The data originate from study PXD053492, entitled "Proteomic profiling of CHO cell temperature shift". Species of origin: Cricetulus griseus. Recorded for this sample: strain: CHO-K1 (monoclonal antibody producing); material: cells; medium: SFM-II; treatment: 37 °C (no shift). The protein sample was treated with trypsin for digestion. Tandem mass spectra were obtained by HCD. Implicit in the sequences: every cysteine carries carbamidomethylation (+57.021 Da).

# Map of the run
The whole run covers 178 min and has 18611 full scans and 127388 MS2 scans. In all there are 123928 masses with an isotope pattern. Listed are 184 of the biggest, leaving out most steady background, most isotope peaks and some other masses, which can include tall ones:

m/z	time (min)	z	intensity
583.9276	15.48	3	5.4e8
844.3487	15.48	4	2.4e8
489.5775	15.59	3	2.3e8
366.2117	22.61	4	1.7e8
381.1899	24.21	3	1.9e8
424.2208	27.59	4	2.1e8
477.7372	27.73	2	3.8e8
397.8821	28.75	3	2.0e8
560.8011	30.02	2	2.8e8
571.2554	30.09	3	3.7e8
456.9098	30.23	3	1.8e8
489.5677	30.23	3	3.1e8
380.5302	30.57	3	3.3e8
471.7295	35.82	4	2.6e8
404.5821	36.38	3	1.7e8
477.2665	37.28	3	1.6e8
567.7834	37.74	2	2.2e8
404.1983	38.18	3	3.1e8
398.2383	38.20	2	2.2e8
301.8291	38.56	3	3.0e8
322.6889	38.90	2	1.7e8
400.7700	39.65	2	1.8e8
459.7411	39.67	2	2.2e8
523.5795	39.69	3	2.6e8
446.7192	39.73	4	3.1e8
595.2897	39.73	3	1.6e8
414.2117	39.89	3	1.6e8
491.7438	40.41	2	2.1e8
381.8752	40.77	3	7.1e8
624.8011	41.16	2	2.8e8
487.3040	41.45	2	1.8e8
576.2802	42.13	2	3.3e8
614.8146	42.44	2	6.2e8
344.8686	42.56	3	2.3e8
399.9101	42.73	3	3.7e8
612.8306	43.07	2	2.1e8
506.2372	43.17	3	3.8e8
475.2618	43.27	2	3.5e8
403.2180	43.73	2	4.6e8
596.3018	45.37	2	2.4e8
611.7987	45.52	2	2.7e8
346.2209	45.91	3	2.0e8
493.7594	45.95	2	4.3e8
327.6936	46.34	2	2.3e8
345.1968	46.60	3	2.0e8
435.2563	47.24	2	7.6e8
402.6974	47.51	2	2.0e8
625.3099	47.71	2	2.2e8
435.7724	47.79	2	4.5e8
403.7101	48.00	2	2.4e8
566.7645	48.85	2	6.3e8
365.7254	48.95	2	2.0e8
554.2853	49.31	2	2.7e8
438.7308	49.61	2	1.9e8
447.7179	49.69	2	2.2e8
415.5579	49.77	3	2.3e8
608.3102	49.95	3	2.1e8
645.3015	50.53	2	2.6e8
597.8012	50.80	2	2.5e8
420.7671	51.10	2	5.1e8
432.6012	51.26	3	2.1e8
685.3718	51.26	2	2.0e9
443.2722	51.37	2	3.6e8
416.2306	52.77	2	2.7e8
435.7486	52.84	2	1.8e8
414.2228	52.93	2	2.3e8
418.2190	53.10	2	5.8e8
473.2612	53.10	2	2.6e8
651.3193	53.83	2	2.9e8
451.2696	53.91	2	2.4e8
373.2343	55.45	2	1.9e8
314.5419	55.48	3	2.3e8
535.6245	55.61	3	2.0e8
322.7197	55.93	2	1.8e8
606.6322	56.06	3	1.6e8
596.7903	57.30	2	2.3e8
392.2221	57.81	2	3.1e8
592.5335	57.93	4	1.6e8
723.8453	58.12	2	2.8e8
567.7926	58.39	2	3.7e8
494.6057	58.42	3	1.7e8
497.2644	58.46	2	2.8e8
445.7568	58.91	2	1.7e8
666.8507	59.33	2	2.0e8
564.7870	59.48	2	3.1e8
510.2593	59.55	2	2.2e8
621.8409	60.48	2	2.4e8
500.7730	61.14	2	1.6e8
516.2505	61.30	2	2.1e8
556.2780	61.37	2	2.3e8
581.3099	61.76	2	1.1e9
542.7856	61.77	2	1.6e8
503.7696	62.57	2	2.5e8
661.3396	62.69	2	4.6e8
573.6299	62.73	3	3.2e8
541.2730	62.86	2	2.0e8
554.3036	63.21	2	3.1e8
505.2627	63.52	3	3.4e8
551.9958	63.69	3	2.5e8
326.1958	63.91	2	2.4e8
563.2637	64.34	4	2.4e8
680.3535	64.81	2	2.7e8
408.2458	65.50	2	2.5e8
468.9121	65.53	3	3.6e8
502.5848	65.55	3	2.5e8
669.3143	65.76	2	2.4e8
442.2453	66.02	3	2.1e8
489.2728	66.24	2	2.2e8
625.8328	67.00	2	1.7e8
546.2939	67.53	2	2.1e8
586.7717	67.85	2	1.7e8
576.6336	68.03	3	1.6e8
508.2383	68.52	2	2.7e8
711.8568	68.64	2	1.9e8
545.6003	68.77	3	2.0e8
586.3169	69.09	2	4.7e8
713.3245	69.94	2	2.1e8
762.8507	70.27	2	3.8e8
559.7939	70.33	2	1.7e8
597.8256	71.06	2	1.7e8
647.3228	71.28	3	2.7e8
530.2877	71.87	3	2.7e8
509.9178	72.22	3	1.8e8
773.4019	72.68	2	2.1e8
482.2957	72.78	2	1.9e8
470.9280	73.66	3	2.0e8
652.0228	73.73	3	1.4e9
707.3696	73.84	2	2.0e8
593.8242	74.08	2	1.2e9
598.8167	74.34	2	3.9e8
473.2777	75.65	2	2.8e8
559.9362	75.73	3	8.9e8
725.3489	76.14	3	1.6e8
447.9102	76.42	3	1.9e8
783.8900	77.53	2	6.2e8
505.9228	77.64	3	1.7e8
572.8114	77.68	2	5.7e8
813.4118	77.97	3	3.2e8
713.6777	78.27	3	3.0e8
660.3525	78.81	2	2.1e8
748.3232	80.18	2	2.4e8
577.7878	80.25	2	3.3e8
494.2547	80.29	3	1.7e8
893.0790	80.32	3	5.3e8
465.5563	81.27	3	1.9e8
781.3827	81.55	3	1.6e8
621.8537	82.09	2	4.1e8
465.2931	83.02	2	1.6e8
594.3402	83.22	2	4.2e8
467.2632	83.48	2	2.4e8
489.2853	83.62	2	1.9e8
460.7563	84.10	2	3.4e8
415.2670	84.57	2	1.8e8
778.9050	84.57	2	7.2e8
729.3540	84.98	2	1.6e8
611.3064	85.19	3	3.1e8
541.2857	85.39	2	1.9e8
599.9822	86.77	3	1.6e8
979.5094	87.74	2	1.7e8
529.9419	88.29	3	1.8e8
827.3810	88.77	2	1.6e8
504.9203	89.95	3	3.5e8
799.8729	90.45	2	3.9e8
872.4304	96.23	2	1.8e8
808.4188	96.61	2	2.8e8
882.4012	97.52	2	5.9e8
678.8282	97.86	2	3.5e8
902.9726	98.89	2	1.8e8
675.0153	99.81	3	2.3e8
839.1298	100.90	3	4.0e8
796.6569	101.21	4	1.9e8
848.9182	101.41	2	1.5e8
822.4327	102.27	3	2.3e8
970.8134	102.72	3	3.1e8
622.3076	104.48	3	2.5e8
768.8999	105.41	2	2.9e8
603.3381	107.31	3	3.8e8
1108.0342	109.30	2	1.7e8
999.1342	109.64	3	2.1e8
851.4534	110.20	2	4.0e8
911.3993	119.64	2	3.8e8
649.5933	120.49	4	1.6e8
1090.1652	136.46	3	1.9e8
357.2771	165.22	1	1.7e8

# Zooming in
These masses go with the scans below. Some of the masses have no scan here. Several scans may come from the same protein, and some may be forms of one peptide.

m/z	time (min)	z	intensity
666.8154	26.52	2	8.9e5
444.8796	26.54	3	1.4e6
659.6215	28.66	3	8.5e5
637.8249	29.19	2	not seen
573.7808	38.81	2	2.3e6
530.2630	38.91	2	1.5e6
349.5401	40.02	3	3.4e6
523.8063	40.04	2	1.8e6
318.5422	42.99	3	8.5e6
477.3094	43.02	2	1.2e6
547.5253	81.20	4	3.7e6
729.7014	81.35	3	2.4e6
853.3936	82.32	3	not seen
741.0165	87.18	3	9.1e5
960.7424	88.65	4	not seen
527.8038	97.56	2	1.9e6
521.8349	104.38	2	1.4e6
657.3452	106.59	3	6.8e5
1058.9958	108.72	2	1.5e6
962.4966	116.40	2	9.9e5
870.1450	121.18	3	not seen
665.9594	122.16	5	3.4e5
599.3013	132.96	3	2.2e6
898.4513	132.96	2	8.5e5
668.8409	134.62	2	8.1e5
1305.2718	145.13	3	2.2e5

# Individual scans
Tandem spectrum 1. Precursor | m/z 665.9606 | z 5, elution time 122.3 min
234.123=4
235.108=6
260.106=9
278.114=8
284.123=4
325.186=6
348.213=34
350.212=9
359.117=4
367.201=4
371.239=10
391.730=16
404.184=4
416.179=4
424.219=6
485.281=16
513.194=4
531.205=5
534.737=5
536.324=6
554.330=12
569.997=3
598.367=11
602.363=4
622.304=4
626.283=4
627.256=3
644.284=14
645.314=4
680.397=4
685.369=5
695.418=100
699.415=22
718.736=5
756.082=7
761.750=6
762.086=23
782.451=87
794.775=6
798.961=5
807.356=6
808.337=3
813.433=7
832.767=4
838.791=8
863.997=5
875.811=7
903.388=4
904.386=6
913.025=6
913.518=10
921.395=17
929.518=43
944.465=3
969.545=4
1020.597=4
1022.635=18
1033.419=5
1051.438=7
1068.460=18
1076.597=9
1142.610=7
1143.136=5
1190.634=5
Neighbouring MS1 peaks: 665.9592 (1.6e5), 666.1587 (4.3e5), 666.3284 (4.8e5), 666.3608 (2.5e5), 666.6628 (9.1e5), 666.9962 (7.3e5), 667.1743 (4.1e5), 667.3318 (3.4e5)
Rank 1: QAALGIMQMVEDTLVEHAHTKPLLPSQLVR (90%)
Ions assigned: 699.415 is y6, 1022.635 is y9, 554.330 is b6, 350.212 is y6(2+), 813.433 is b8, 794.775 is y21(3+), 424.219 is b5-NH3, 536.324 is b6-H2O, 913.025 is y16(2+), 761.750 is y20(3+), 798.961 is y14(2+), 718.736 is y19(3+), 685.369 is b7, 367.201 is b4-NH3, 680.397 is y18(3+), 602.363 is y5, 944.465 is b9
Probable co-eluting peptide: ATENDIYNFFSPLNPVR [z=3] - 371.239 is y3, 416.179 is b4, 485.281 is y4, 531.205 is b5, 598.367 is y5, 644.284 is b6, 695.418 is y6, 782.451 is y7, 807.356 is b7, 921.395 is b8, 929.518 is y8, 1068.460 is b9, 1190.634 is y10

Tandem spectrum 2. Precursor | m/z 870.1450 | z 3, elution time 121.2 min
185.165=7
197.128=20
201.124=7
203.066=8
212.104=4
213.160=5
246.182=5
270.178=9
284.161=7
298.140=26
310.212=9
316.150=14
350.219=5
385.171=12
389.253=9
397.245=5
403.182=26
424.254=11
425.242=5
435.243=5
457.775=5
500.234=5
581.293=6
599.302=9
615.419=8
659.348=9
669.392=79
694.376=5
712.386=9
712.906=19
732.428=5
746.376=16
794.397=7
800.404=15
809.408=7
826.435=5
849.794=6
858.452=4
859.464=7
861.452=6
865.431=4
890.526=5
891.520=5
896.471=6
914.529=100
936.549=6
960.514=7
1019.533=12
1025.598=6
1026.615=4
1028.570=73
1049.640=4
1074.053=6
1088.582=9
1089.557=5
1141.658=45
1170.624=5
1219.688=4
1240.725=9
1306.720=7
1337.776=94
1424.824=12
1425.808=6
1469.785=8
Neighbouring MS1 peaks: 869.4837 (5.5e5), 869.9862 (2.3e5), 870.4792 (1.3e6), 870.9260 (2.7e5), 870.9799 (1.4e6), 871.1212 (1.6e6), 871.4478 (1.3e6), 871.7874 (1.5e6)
Rank 1: VALDPGTSKDSLSPVLNPSDLILTR (90%)
Ions assigned: 914.529 is y8, 1337.776 is y12, 669.392 is y12(2+), 1028.570 is y9, 1141.658 is y10, 298.140 is DSL-H2O internal, 403.182 is DSLS internal, 197.128 is PV internal, 712.906 is y13(2+), 316.150 is DSL internal, 1424.824 is y13, 424.254 is PVLN internal, 310.212 is PVL internal, 1240.725 is y11, 389.253 is y3, 615.419 is y5, 203.066 is DS internal, 284.161 is SPV internal, 201.124 is SL internal, 185.165 is VL-CO internal, 896.471 is b18(2+), 213.160 is VL internal, 397.245 is LSPV internal, 435.243 is b9(2+), 457.775 is y8(2+), 212.104 is NP internal

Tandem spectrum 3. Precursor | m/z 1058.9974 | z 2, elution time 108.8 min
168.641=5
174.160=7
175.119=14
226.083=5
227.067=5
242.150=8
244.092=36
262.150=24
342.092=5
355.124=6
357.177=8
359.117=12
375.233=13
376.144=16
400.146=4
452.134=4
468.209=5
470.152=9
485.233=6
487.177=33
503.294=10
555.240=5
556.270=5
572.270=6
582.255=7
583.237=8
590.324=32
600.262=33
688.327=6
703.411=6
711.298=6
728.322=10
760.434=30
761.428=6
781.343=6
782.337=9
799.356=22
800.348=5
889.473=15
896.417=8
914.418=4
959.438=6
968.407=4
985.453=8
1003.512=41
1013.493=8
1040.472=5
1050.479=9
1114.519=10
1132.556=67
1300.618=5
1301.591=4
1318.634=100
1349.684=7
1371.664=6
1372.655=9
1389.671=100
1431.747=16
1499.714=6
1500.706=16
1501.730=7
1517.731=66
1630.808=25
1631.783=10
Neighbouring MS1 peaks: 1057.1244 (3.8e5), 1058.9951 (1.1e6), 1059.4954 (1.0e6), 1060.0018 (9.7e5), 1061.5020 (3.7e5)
Rank 1: DQDQLQAWENEGLSQISR (99%)
Ions assigned: 1318.634 is y11, 1389.671 is y12, 1132.556 is y10, 1517.731 is y13, 1003.512 is y9, 244.092 is b2, 487.177 is b4, 600.262 is b5, 590.324 is y5, 760.434 is y7, 1630.808 is y14, 262.150 is y2, 799.356 is b7, 1500.706 is y13-NH3, 889.473 is y8, 175.119 is y1, 375.233 is y3, 359.117 is b3, 503.294 is y4, 728.322 is b6, 470.152 is b4-NH3, 1050.479 is prec-NH3(2+), 782.337 is b7-NH3, 1372.655 is y12-NH3, 357.177 is DQL internal, 583.237 is b5-NH3, 242.150 is QL internal, 582.255 is b5-H2O, 703.411 is y6, 572.270 is a5, 485.233 is QDQL internal, 1499.714 is y13-H2O, 781.343 is b7-H2O, 711.298 is b6-NH3, 1371.664 is y12-H2O, 342.092 is b3-NH3, 226.083 is b2-H2O, 227.067 is b2-NH3, 1300.618 is y11-H2O, 968.407 is b8-NH3

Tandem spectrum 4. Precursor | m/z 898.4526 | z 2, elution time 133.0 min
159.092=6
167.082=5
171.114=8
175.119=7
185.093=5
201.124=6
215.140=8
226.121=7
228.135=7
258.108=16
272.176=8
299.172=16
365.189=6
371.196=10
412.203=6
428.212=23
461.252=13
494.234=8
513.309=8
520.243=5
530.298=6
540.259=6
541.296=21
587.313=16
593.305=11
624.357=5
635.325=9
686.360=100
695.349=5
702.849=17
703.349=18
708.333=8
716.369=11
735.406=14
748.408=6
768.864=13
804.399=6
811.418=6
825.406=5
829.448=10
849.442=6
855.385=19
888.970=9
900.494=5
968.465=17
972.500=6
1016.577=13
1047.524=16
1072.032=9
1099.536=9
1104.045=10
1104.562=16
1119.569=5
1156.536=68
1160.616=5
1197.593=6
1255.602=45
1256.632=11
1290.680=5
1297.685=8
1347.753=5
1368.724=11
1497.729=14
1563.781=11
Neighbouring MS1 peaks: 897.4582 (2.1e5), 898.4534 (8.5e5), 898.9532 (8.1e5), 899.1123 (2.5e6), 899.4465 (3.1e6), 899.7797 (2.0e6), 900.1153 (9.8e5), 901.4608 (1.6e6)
Rank 1: AVQELVGMIFDVESMK (99%)
Ions assigned: 1156.536 is y10, 1255.602 is y11, 428.212 is b4, 541.296 is b5, 855.385 is y7, 968.465 is y8, 299.172 is b3, 1497.729 is y13, 593.305 is y5, 371.196 is QEL internal, 1099.536 is y9, 494.234 is y4, 171.114 is b2, 708.333 is y6, 804.399 is y14-H2O(2+), 365.189 is y3, 811.418 is b8-NH3

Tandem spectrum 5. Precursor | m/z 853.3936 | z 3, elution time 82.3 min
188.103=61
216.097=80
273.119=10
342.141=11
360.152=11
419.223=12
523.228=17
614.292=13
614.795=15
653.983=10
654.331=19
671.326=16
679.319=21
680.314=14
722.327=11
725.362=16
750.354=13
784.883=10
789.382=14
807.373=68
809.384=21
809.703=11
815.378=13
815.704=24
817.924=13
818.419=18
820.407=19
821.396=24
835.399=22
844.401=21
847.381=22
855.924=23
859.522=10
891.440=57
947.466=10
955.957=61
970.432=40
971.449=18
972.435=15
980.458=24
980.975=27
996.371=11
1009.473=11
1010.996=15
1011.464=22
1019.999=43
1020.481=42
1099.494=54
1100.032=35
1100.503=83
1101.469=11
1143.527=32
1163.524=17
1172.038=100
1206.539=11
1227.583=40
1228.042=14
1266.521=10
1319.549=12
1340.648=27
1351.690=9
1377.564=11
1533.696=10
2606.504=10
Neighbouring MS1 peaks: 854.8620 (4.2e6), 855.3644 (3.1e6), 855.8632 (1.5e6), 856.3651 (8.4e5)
Rank 1: NTGSCQEAAAEVLKEYGAGVCSTR (99%)
Ions assigned: 1172.038 is y22(2+), 216.097 is b2, 807.373 is y8, 188.103 is a2, 955.957 is y18(2+), 891.440 is y17(2+), 1099.494 is y10, 1019.999 is y19(2+), 1227.583 is y11, 970.432 is y9, 1100.032 is y20(2+), 1143.527 is y21(2+), 1340.648 is y12, 855.924 is y16(2+), 1011.464 is y19-NH3(2+), 847.381 is prec-H2O(3+), 679.319 is y6, 820.407 is y15(2+), 523.228 is y4, 1163.524 is y22-NH3(2+), 1010.996 is y19-H2O(2+), 614.795 is y11(2+) isotope, 789.382 is y8-H2O, 815.378 is y23(3+), 750.354 is y7, 614.292 is y11(2+), 360.152 is b4, 1009.473 is b20-H2O(2+), 342.141 is b4-H2O, 784.883 is y14(2+), 273.119 is b3, 947.466 is y18-NH3(2+)

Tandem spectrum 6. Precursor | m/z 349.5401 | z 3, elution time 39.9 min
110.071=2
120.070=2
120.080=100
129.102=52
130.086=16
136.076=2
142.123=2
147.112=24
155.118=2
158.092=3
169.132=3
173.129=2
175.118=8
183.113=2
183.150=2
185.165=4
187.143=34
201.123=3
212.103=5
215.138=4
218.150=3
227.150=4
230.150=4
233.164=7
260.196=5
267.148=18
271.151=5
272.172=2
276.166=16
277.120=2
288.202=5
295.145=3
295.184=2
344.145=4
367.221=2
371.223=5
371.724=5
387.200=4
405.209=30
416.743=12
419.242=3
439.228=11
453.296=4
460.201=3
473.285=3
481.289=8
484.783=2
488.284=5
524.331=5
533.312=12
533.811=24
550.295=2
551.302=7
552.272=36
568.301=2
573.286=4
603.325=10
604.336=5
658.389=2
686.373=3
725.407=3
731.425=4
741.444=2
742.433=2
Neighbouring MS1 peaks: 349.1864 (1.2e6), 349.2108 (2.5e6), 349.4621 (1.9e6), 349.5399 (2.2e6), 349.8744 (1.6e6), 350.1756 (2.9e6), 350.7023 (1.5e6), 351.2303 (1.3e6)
Rank 1: TLTKDDIIK (99%)
Ions assigned: 129.102 is y1-H2O, 187.143 is y3(2+), 147.112 is y1, 130.086 is y1-NH3, 416.743 is y7(2+), 603.325 is y5, 260.196 is y2, 271.151 is b5-H2O(2+), 215.138 is b2, 344.145 is DDI internal, 731.425 is y6, 473.285 is y8(2+), 460.201 is TKDD internal

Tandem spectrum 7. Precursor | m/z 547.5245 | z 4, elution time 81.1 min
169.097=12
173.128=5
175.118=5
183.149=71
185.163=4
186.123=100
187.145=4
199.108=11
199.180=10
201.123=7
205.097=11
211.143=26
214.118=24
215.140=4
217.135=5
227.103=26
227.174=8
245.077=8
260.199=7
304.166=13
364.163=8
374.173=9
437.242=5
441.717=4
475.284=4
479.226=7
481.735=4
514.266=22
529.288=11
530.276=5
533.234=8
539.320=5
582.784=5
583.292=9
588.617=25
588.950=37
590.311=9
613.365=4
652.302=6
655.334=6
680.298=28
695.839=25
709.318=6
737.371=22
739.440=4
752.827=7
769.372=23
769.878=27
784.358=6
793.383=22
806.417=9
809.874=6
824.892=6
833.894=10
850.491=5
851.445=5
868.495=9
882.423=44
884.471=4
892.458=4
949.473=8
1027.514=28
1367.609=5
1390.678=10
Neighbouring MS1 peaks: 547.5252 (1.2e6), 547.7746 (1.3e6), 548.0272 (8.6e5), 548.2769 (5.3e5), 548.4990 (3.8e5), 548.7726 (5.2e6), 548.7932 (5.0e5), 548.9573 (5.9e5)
Rank 1: NVPLPEFPEHPFQEEHLK (99%)
Ions assigned: 186.123 is a2, 882.423 is y14(2+), 588.950 is y14(3+) isotope, 1027.514 is y8, 769.878 is y12(2+) isotope, 695.839 is y11(2+), 588.617 is y14(3+), 214.118 is b2, 769.372 is y12(2+), 514.266 is y8(2+), 1390.678 is y11, 833.894 is y13(2+), 374.173 is PEF internal, 364.163 is PEH internal, 260.199 is y2, 824.892 is y13-H2O(2+), 655.334 is y5, 582.784 is y9(2+)

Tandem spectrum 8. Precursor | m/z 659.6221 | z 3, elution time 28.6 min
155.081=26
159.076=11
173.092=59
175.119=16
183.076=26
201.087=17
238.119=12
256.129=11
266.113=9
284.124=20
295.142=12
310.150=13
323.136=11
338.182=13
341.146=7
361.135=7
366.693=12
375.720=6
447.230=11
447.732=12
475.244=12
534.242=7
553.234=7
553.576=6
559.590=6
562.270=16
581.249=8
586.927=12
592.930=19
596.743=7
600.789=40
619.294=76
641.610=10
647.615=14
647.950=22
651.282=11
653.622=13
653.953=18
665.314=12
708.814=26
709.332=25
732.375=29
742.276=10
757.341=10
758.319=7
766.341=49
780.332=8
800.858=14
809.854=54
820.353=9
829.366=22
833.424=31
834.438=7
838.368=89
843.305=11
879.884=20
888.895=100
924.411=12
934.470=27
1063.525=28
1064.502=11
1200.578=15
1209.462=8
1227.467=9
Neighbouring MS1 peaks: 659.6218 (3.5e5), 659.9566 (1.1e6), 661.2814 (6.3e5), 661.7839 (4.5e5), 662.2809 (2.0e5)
Rank 1: EATGSDSEHETTLGSHYR (99%)
Ions assigned: 888.895 is y16(2+), 838.368 is y15(2+), 619.294 is y5, 173.092 is a2, 809.854 is y14(2+), 766.341 is y13(2+), 600.789 is y10(2+), 833.424 is y7, 732.375 is y6, 1063.525 is y9, 934.470 is y8, 183.076 is b2-H2O, 829.366 is y15-H2O(2+), 284.124 is b3-H2O, 879.884 is y16-H2O(2+), 592.930 is y16(3+), 653.953 is prec-NH3(3+), 201.087 is b2, 562.270 is y4, 175.119 is y1, 1200.578 is y10, 800.858 is y14-H2O(2+), 310.150 is y5(2+), 653.622 is prec-H2O(3+), 338.182 is y2, 366.693 is y6(2+), 665.314 is y11(2+), 924.411 is y17(2+), 475.244 is y3, 159.076 is TG internal, 757.341 is y13-H2O(2+), 1227.467 is b12-H2O, 820.353 is b16(2+), 361.135 is TGSD internal, 341.146 is b4-H2O

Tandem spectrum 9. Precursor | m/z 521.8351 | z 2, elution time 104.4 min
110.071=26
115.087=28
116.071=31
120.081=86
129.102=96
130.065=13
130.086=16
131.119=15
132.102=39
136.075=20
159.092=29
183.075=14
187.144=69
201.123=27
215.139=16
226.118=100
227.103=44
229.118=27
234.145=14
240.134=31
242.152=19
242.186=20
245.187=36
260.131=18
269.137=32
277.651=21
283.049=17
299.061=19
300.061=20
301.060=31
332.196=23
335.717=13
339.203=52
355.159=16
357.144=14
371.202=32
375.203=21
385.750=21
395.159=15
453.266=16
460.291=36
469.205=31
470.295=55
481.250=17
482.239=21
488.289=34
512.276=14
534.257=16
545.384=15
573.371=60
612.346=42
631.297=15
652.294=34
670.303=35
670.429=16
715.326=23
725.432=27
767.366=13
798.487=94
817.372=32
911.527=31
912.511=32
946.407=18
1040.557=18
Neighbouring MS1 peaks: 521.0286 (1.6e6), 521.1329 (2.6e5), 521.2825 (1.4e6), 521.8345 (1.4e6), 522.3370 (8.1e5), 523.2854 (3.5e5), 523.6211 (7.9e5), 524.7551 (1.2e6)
Rank 1: LKAFIPQLL (99%)
Ions assigned: 798.487 is b7, 120.081 is imm. F, 573.371 is b5, 470.295 is y4, 339.203 is IPQ internal, 132.102 is y1, 245.187 is y2, 460.291 is b4, 332.196 is AFI internal, 242.186 is b2, 453.266 is y4-NH3, 670.429 is b6, 545.384 is a5, 335.717 is b6(2+)

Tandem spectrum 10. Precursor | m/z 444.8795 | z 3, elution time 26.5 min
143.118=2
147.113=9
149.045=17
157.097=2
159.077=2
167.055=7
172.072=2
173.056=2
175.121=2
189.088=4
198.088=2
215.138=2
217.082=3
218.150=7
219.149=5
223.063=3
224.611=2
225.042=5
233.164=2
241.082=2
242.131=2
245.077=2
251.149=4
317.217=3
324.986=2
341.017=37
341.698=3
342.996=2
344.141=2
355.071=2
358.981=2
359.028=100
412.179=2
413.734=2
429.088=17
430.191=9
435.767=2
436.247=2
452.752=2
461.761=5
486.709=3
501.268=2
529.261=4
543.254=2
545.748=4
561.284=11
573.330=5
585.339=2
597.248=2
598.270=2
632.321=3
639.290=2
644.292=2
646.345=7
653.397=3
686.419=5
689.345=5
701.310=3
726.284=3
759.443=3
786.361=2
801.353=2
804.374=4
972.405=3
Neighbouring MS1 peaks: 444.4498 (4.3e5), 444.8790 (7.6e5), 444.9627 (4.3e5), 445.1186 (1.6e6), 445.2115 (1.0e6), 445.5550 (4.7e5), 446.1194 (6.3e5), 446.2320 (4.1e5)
Rank 1: KGDEVDGADEVAK (99%)
Ions assigned: 561.284 is y5, 147.113 is y1, 430.191 is b4, 218.150 is y2, 689.345 is y7, 529.261 is b5, 804.374 is y8, 317.217 is y3, 632.321 is y6, 701.310 is b7, 786.361 is y8-H2O, 412.179 is b4-H2O, 644.292 is b6, 501.268 is a5

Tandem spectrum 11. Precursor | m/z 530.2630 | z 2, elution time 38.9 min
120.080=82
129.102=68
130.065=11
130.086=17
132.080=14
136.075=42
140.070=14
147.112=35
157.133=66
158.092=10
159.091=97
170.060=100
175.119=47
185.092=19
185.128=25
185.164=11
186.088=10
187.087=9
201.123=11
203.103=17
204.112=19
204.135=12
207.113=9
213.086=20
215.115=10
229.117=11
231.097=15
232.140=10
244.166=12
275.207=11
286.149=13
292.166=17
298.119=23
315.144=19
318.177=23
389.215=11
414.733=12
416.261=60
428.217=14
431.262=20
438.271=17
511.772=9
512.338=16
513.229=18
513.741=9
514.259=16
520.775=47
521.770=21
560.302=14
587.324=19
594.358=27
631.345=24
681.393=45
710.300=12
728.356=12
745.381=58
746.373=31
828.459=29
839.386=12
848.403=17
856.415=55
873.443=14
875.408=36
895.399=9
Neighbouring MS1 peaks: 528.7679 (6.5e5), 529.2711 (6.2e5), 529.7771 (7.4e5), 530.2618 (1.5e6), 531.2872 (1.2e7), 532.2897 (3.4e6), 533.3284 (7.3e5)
Rank 1: WQNAELNGK (99%)
Ions assigned: 159.091 is imm. W, 129.102 is y1-H2O, 745.381 is y7, 856.415 is y8-NH3, 147.112 is y1, 631.345 is y6, 318.177 is y3, 298.119 is b2-NH3, 431.262 is y4, 315.144 is b2, 130.086 is y1-NH3, 873.443 is y8, 560.302 is y5, 428.217 is y8-H2O(2+), 204.135 is y2, 728.356 is y7-NH3, 895.399 is b8-H2O

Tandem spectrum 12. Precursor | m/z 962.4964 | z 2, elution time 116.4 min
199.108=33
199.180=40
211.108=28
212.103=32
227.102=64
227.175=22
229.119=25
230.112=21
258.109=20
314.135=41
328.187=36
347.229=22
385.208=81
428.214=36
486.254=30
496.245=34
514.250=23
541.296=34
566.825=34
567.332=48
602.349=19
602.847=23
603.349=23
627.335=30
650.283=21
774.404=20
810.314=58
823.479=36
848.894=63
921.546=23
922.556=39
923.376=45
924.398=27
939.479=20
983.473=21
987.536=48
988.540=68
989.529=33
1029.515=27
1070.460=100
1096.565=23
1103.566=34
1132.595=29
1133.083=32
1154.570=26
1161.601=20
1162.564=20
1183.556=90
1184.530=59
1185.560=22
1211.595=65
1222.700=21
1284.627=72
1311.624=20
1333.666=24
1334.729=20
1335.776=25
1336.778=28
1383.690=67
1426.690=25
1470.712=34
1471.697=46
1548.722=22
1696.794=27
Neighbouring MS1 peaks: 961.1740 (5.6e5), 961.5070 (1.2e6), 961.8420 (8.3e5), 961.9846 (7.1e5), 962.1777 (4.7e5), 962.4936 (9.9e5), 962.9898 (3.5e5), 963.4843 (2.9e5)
Compared with scan 4, the neutral mass is about 128.09 Da heavier. Recurring here: that scan's b4 and b5. Moved by the same mass: that scan's y7 to 983.473 (y8 here), y8 to 1096.565 (y9 here), y10 to 1284.627 (y11 here), y11 to 1383.690 (y12 here).
Rank 1: AVQELVGMIFDVESMKK (90%)
Ions assigned: 1284.627 is y11, 1383.690 is y12, 428.214 is b4, 541.296 is b5, 1096.565 is y9, 983.473 is y8

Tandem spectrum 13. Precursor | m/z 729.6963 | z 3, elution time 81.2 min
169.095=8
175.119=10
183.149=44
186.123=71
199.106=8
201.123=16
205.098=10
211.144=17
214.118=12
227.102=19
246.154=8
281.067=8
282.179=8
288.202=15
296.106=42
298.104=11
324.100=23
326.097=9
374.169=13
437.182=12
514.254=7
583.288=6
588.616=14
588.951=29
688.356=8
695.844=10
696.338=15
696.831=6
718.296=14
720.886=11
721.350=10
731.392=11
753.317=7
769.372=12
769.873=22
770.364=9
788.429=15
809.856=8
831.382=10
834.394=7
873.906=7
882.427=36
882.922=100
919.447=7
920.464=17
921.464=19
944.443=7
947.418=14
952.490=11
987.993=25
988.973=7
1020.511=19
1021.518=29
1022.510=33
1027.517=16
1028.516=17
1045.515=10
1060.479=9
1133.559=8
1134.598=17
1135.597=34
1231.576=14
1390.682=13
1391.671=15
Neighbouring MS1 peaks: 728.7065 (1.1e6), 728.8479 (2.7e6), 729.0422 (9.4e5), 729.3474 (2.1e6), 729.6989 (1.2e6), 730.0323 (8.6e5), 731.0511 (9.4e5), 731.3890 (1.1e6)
The same neutral mass as scan 7, at another charge and at about the same time. The peaks in common include that scan's b2, y8, y8(2+), y11, y11(2+), y12(2+) and y14(2+).
Rank 1: NVPLPEFPEHPFQEEHLK (90%)
Ions assigned: 186.123 is a2, 882.427 is y14(2+), 769.873 is y12(2+) isotope, 1028.516 is y17-NH3(2+), 1027.517 is y8, 1390.682 is y11, 214.118 is b2, 769.372 is y12(2+), 695.844 is y11(2+), 514.254 is y8(2+), 873.906 is y14-NH3(2+)

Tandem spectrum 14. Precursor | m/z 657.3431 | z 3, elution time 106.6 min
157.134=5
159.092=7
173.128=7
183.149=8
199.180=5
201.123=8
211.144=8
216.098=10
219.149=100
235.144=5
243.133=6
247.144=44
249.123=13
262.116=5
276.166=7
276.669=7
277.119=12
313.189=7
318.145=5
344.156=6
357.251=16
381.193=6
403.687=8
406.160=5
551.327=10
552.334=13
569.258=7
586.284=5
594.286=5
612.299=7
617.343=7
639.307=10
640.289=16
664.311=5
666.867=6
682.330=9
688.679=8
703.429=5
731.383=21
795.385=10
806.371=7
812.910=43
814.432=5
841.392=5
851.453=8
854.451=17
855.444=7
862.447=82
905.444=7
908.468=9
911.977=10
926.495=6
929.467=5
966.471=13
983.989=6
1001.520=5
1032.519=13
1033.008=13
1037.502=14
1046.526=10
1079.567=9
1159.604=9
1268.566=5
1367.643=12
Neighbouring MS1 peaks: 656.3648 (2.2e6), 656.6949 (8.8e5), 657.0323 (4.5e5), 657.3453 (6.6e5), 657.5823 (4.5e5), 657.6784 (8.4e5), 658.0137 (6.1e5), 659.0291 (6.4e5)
Rank 1: FVVYEVLREDEFSPLK (90%)
Ions assigned: 219.149 is a2, 862.447 is y14(2+), 247.144 is b2, 812.910 is y13(2+), 731.383 is y12(2+), 357.251 is y3, 249.123 is EF-CO internal, 277.119 is EF internal, 911.977 is y15(2+), 211.144 is PL internal, 183.149 is PL-CO internal, 666.867 is y11(2+)

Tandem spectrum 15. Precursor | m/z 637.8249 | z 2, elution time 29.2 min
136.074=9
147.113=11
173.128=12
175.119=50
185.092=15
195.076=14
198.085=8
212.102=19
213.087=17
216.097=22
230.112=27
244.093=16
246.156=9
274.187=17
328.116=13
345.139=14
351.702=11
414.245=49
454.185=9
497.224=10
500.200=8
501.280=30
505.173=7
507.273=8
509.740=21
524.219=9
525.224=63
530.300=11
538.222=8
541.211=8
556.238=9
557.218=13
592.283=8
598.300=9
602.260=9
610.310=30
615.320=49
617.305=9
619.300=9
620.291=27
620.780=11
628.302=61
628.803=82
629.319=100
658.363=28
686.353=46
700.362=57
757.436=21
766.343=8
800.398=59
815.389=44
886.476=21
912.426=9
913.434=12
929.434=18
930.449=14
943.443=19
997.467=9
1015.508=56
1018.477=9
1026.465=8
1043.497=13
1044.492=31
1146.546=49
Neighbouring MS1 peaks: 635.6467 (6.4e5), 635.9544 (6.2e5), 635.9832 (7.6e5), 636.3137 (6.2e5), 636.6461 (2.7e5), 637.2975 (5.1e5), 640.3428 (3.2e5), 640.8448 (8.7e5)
Rank 1: KMEEVQAANVR (99%)
Ions assigned: 629.319 is prec-NH3(2+), 1015.508 is y9, 175.119 is y1, 1146.546 is y10, 658.363 is y6, 886.476 is y8, 757.436 is y7, 274.187 is y2, 530.300 is y5, 617.305 is b5
Probable co-eluting peptide: QTTQDAPEEVR [z=2] - 230.112 is b2, 700.362 is y6, 815.389 is y7, 943.443 is y8, 1044.492 is y9

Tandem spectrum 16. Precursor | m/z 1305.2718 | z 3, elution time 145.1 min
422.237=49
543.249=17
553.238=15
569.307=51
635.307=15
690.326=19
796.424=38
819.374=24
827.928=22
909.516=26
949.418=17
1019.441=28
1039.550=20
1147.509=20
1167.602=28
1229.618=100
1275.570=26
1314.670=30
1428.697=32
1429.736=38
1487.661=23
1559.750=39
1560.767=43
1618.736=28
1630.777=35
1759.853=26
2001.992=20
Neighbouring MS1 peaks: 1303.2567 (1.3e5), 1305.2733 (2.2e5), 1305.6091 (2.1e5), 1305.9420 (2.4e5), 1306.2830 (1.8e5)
Rank 1: FWNELEEAQQTELYMELQAMNFEELNLFFQK isolated at M+1 (85%); or FWNELEEAQQTELYMELQ(+0.98)AMNFEELNLFFQK (10%)
The extra dalton could be deamidation or an isotope peak.
Ions assigned (first sequence): 569.307 is y4, 422.237 is y3, 1559.750 is y12, 796.424 is y6, 1630.777 is y13, 1428.697 is y11, 1314.670 is y10, 1167.602 is y9, 1019.441 is b8, 1618.736 is b13, 1275.570 is b10, 909.516 is y7, 819.374 is b6, 1487.661 is b12-H2O, 1147.509 is b9, 690.326 is b5

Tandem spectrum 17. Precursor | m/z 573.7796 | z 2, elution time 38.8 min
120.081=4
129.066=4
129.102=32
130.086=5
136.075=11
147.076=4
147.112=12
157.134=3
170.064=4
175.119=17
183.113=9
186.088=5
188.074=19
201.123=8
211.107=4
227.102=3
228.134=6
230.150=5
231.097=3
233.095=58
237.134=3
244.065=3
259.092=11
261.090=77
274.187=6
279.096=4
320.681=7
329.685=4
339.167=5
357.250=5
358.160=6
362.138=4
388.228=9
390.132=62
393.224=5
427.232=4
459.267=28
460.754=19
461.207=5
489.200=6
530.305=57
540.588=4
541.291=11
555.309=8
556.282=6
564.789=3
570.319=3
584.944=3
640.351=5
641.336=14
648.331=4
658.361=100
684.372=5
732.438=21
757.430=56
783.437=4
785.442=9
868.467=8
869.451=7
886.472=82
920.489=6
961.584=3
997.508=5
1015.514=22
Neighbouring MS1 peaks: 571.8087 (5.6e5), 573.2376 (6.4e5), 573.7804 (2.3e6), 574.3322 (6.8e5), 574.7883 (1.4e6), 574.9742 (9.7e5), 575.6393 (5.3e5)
Compared with scan 15, the neutral mass is about 128.09 Da lighter. The peaks in common include that scan's y1, y2, y5, y6, y7, y8 and y9.
Rank 1: MEEVQAANVR (99%)
Ions assigned: 658.361 is y6, 886.472 is y8, 261.090 is b2, 390.132 is b3, 233.095 is a2, 530.305 is y5, 757.430 is y7, 459.267 is y4, 1015.514 is y9, 175.119 is y1, 641.336 is y6-NH3, 259.092 is EE internal, 388.228 is y3, 868.467 is y8-H2O, 869.451 is y8-NH3, 358.160 is EEV internal, 489.200 is b4, 228.134 is VQ internal, 274.187 is y2, 997.508 is y9-H2O, 186.088 is AN internal, 461.207 is a4, 329.685 is y6(2+), 362.138 is a3, 231.097 is EE-CO internal

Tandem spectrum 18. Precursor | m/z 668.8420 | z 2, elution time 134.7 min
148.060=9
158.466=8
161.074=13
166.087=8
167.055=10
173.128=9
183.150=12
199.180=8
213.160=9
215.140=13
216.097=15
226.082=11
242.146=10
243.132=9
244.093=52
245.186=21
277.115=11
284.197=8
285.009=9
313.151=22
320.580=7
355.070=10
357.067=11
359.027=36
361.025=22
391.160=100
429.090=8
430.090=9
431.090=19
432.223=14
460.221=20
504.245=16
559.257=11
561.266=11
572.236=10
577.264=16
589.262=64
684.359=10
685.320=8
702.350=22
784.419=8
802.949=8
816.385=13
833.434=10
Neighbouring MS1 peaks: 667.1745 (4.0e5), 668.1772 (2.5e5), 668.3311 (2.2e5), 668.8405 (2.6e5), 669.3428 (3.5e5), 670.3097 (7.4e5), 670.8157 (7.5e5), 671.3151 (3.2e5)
Rank 1: NEFIPTNFEIL (99%)
Ions assigned: 391.160 is b3, 589.262 is PTNFE internal, 244.093 is b2, 313.151 is PTN internal, 702.350 is b6, 245.186 is y2, 460.221 is PTNF internal, 504.245 is b4, 216.097 is a2, 816.385 is b7, 226.082 is b2-H2O, 833.434 is y7, 685.320 is b6-NH3

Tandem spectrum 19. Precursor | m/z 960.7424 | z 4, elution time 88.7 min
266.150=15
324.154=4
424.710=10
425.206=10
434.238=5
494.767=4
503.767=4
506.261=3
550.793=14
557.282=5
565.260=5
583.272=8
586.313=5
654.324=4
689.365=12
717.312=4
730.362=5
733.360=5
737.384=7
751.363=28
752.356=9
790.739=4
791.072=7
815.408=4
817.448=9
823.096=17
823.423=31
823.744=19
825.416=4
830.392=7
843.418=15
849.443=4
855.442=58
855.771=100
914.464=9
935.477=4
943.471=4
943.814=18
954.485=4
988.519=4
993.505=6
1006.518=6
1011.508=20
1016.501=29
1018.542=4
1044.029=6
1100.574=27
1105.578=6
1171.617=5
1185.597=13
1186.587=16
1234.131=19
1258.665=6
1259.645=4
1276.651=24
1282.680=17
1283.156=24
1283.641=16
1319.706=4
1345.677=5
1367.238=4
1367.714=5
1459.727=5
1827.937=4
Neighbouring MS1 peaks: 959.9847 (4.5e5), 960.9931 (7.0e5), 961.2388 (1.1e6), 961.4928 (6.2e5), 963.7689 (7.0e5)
Rank 1: IFPPETSAPAPPAPPPSVTSAPTAVNSSAPADKPLSNMK (90%)
Ions assigned: 855.771 is y26(3+) isotope, 855.442 is y26(3+), 823.423 is y25(3+) isotope, 1100.574 is y10, 1276.651 is b13, 1011.508 is b10, 1234.131 is y25(2+), 943.814 is y29(3+), 823.096 is y25(3+), 1282.680 is y26(2+), 266.150 is PAP internal, 843.418 is b8, 550.793 is y10(2+), 1185.597 is y24(2+), 689.365 is y6, 425.206 is PPET internal, 914.464 is y18(2+), 817.448 is y7, 583.272 is PPETSA internal, 791.072 is y24(3+) isotope, 993.505 is y20(2+), 1258.665 is y12, 1044.029 is y21(2+), 1345.677 is y13, 1459.727 is y14, 586.313 is y11(2+), 730.362 is y14(2+), 1171.617 is y11, 434.238 is PAPPA internal, 324.154 is PPE internal, 825.416 is b8-H2O, 1827.937 is y18, 815.408 is y16(2+), 790.739 is y24(3+)

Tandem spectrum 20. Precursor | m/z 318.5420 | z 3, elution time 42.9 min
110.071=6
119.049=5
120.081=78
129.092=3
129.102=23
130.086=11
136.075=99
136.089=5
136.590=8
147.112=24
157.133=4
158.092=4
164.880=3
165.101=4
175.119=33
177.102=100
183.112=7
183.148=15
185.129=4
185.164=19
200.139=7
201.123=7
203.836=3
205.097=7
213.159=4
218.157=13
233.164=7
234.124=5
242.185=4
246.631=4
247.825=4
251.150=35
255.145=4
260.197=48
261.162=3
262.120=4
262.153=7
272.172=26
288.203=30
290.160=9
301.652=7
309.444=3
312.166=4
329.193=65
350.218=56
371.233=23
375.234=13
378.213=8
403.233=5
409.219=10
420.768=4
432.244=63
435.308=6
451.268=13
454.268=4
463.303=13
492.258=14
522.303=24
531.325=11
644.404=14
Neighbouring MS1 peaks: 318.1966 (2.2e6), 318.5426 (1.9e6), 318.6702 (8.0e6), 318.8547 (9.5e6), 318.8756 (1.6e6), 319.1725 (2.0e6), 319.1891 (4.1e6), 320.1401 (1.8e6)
Rank 1: IVPIKDIR (90%)
Ions assigned: 175.119 is y1, 288.203 is y2, 371.233 is y6(2+), 185.164 is a2, 644.404 is y5, 531.325 is y4, 403.233 is y3, 420.768 is y7(2+), 213.159 is b2, 158.092 is y1-NH3, 247.825 is y6(3+)
Probable co-eluting peptide: LHVLYGPR [z=3] - 251.150 is b2, 272.172 is y2, 329.193 is y3, 350.218 is b3, 463.303 is b4, 492.258 is y4

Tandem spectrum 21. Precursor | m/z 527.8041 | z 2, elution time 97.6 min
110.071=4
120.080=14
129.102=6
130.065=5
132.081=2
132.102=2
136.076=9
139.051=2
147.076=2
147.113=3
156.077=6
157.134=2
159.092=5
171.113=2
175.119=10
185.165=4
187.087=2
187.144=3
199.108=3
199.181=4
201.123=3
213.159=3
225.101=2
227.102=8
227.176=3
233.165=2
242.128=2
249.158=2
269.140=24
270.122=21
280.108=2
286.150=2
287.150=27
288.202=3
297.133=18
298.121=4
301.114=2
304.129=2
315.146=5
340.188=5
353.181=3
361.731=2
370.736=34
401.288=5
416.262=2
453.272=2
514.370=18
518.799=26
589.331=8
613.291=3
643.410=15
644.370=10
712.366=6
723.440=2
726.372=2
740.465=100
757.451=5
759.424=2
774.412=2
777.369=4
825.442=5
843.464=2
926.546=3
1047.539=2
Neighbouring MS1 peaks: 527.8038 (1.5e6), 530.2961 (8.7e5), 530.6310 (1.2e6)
Rank 1: QWPELLLR (99%)
Ions assigned: 740.465 is y6, 370.736 is y6(2+), 287.150 is a2, 518.799 is prec-H2O(2+), 297.133 is b2-H2O, 514.370 is y4, 643.410 is y5, 175.119 is y1, 227.102 is PE internal, 159.092 is imm. W, 401.288 is y3, 340.188 is PEL internal, 315.146 is b2, 298.121 is b2-NH3, 199.181 is LL-CO internal, 199.108 is PE-CO internal, 288.202 is y2, 227.176 is LL internal, 926.546 is y7, 723.440 is y6-NH3, 453.272 is PELL internal, 361.731 is y6-H2O(2+)
Probable co-eluting peptide: ERPETVLIDLIQR [z=3] - 286.150 is b2, 416.262 is y3, 613.291 is b5, 644.370 is y5, 712.366 is b6, 757.451 is y6, 825.442 is b7

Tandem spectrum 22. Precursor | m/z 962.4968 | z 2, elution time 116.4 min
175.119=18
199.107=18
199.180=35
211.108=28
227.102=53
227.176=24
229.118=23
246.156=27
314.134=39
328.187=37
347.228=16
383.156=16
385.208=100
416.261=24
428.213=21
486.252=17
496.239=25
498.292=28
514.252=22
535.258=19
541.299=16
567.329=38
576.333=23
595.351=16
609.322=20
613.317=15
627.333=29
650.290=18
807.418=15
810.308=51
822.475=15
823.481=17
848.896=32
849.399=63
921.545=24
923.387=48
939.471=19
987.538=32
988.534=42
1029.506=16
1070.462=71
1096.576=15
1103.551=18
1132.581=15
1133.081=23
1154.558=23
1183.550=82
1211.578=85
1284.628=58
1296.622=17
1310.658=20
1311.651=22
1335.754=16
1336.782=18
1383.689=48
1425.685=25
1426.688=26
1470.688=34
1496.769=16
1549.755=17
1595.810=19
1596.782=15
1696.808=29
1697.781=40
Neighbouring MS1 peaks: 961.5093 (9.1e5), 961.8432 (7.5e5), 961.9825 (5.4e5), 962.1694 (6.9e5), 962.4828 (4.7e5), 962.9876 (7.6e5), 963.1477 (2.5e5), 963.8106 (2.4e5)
Same precursor as scan 12 and at about the same time. Shared peaks include that scan's b4, b5, y9, y11 and y12.
Rank 1: AVQELVGMIFDVESMKK (90%)
Ions assigned: 1284.628 is y11, 1383.689 is y12, 428.213 is b4, 1496.769 is y13, 541.299 is b5, 1096.576 is y9
Probable co-eluting peptide: RPLIDQVVQTALSETQDPEEVSVTVK [z=3] - 347.228 is y3, 595.351 is b5, 822.475 is b7, 921.545 is b8, 987.538 is y9

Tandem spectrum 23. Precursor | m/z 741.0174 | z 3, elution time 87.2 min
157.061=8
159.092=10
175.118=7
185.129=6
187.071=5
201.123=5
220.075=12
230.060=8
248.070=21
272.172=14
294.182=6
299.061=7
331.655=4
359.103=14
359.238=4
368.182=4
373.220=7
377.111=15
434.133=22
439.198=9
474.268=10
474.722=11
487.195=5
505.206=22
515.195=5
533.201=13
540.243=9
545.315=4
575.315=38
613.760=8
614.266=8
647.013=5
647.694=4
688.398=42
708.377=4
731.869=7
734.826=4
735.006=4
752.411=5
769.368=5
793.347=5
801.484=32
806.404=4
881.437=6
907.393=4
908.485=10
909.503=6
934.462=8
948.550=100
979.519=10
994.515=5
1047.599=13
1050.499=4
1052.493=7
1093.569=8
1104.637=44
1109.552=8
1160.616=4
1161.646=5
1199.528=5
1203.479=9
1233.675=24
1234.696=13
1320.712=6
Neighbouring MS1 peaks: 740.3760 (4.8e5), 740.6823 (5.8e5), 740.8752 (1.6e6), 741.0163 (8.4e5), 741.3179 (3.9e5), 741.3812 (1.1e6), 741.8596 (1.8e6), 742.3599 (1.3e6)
Rank 1: NTHATTHNAYDLEVMDIFK isolated at M+1 (90%)
Ions assigned: 474.722 is b9(2+), 439.198 is b8(2+), 934.462 is y16(2+), 614.266 is b11(2+) isotope, 613.760 is b11(2+), 1109.552 is y9, 294.182 is y2, 881.437 is y7, 994.515 is y8, 752.411 is y6, 907.393 is b16(2+), 735.006 is prec-NH3(3+), 734.826 is b13(2+)

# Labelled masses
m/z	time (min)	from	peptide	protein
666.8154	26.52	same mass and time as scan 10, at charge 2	KGDEVDGADEVAK	PARP1
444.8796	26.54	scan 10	KGDEVDGADEVAK	PARP1
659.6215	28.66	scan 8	EATGSDSEHETTLGSHYR	FERM domain-containing protein 8 (A0A9J7JLL3)
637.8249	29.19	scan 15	KMEEVQAANVR	PARP1
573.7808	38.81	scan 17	MEEVQAANVR	PARP1
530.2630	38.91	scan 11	WQNAELNGK	Ide
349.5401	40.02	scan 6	TLTKDDIIK	Ide
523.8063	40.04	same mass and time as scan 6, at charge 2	TLTKDDIIK	Ide
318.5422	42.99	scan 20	IVPIKDIR	Ide
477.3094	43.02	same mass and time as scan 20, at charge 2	IVPIKDIR	Ide
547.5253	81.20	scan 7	NVPLPEFPEHPFQEEHLK	Ide
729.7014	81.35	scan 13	NVPLPEFPEHPFQEEHLK	Ide
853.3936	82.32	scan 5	NTGSCQEAAAEVLKEYGAGVCSTR	SPTLC2
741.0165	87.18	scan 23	NTHATTHNAYDLEVMDIFK isolated at M+1	PARP1
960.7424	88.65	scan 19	IFPPETSAPAPPAPPPSVTSAPTAVNSSAPADKPLSNMK	a variant or close relative of PARP1
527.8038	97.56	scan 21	QWPELLLR	FERM domain-containing protein 8 (A0A9J7JLL3)
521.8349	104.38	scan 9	LKAFIPQLL	Ide
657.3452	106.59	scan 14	FVVYEVLREDEFSPLK	Uap1
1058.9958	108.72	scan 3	DQDQLQAWENEGLSQISR	Uap1
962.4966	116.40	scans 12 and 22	AVQELVGMIFDVESMKK	PARP1
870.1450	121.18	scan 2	VALDPGTSKDSLSPVLNPSDLILTR	Gpn1
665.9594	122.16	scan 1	QAALGIMQMVEDTLVEHAHTKPLLPSQLVR	Ide
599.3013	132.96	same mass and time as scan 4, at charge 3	AVQELVGMIFDVESMK	PARP1
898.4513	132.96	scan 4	AVQELVGMIFDVESMK	PARP1
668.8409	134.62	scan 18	NEFIPTNFEIL	Ide
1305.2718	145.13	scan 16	FWNELEEAQQTELYMELQAMNFEELNLFFQK isolated at M+1	Uap1

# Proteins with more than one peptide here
- Scans 1, 6, 7, 9, 11, 13, 18 and 20: 7 peptides of Insulin-degrading enzyme (Ide, A0A9J7JGJ6). These scans cover residues 283-300, 305-312, 514-522, 529-539, 713-721, 737-766 and 931-939 of its 1020 residues.
- Scans 3, 14 and 16: 3 peptides of UDP-N-acetylhexosamine pyrophosphorylase (Uap1, A0A9J7G2E2). These scans cover residues 66-96, 128-145 and 437-452 of its 567 residues.
- Scans 4, 10, 12, 15, 17, 19, 22 and 23: 7 peptides of Poly [ADP-ribose] polymerase 1 (PARP1, Q9R152) or of its close relatives.
- Scans 8 and 21: 2 peptides of FERM domain-containing protein 8 (LOC100768591, A0A9J7JLL3). These scans cover residues 100-107 and 239-256 of its 466 residues.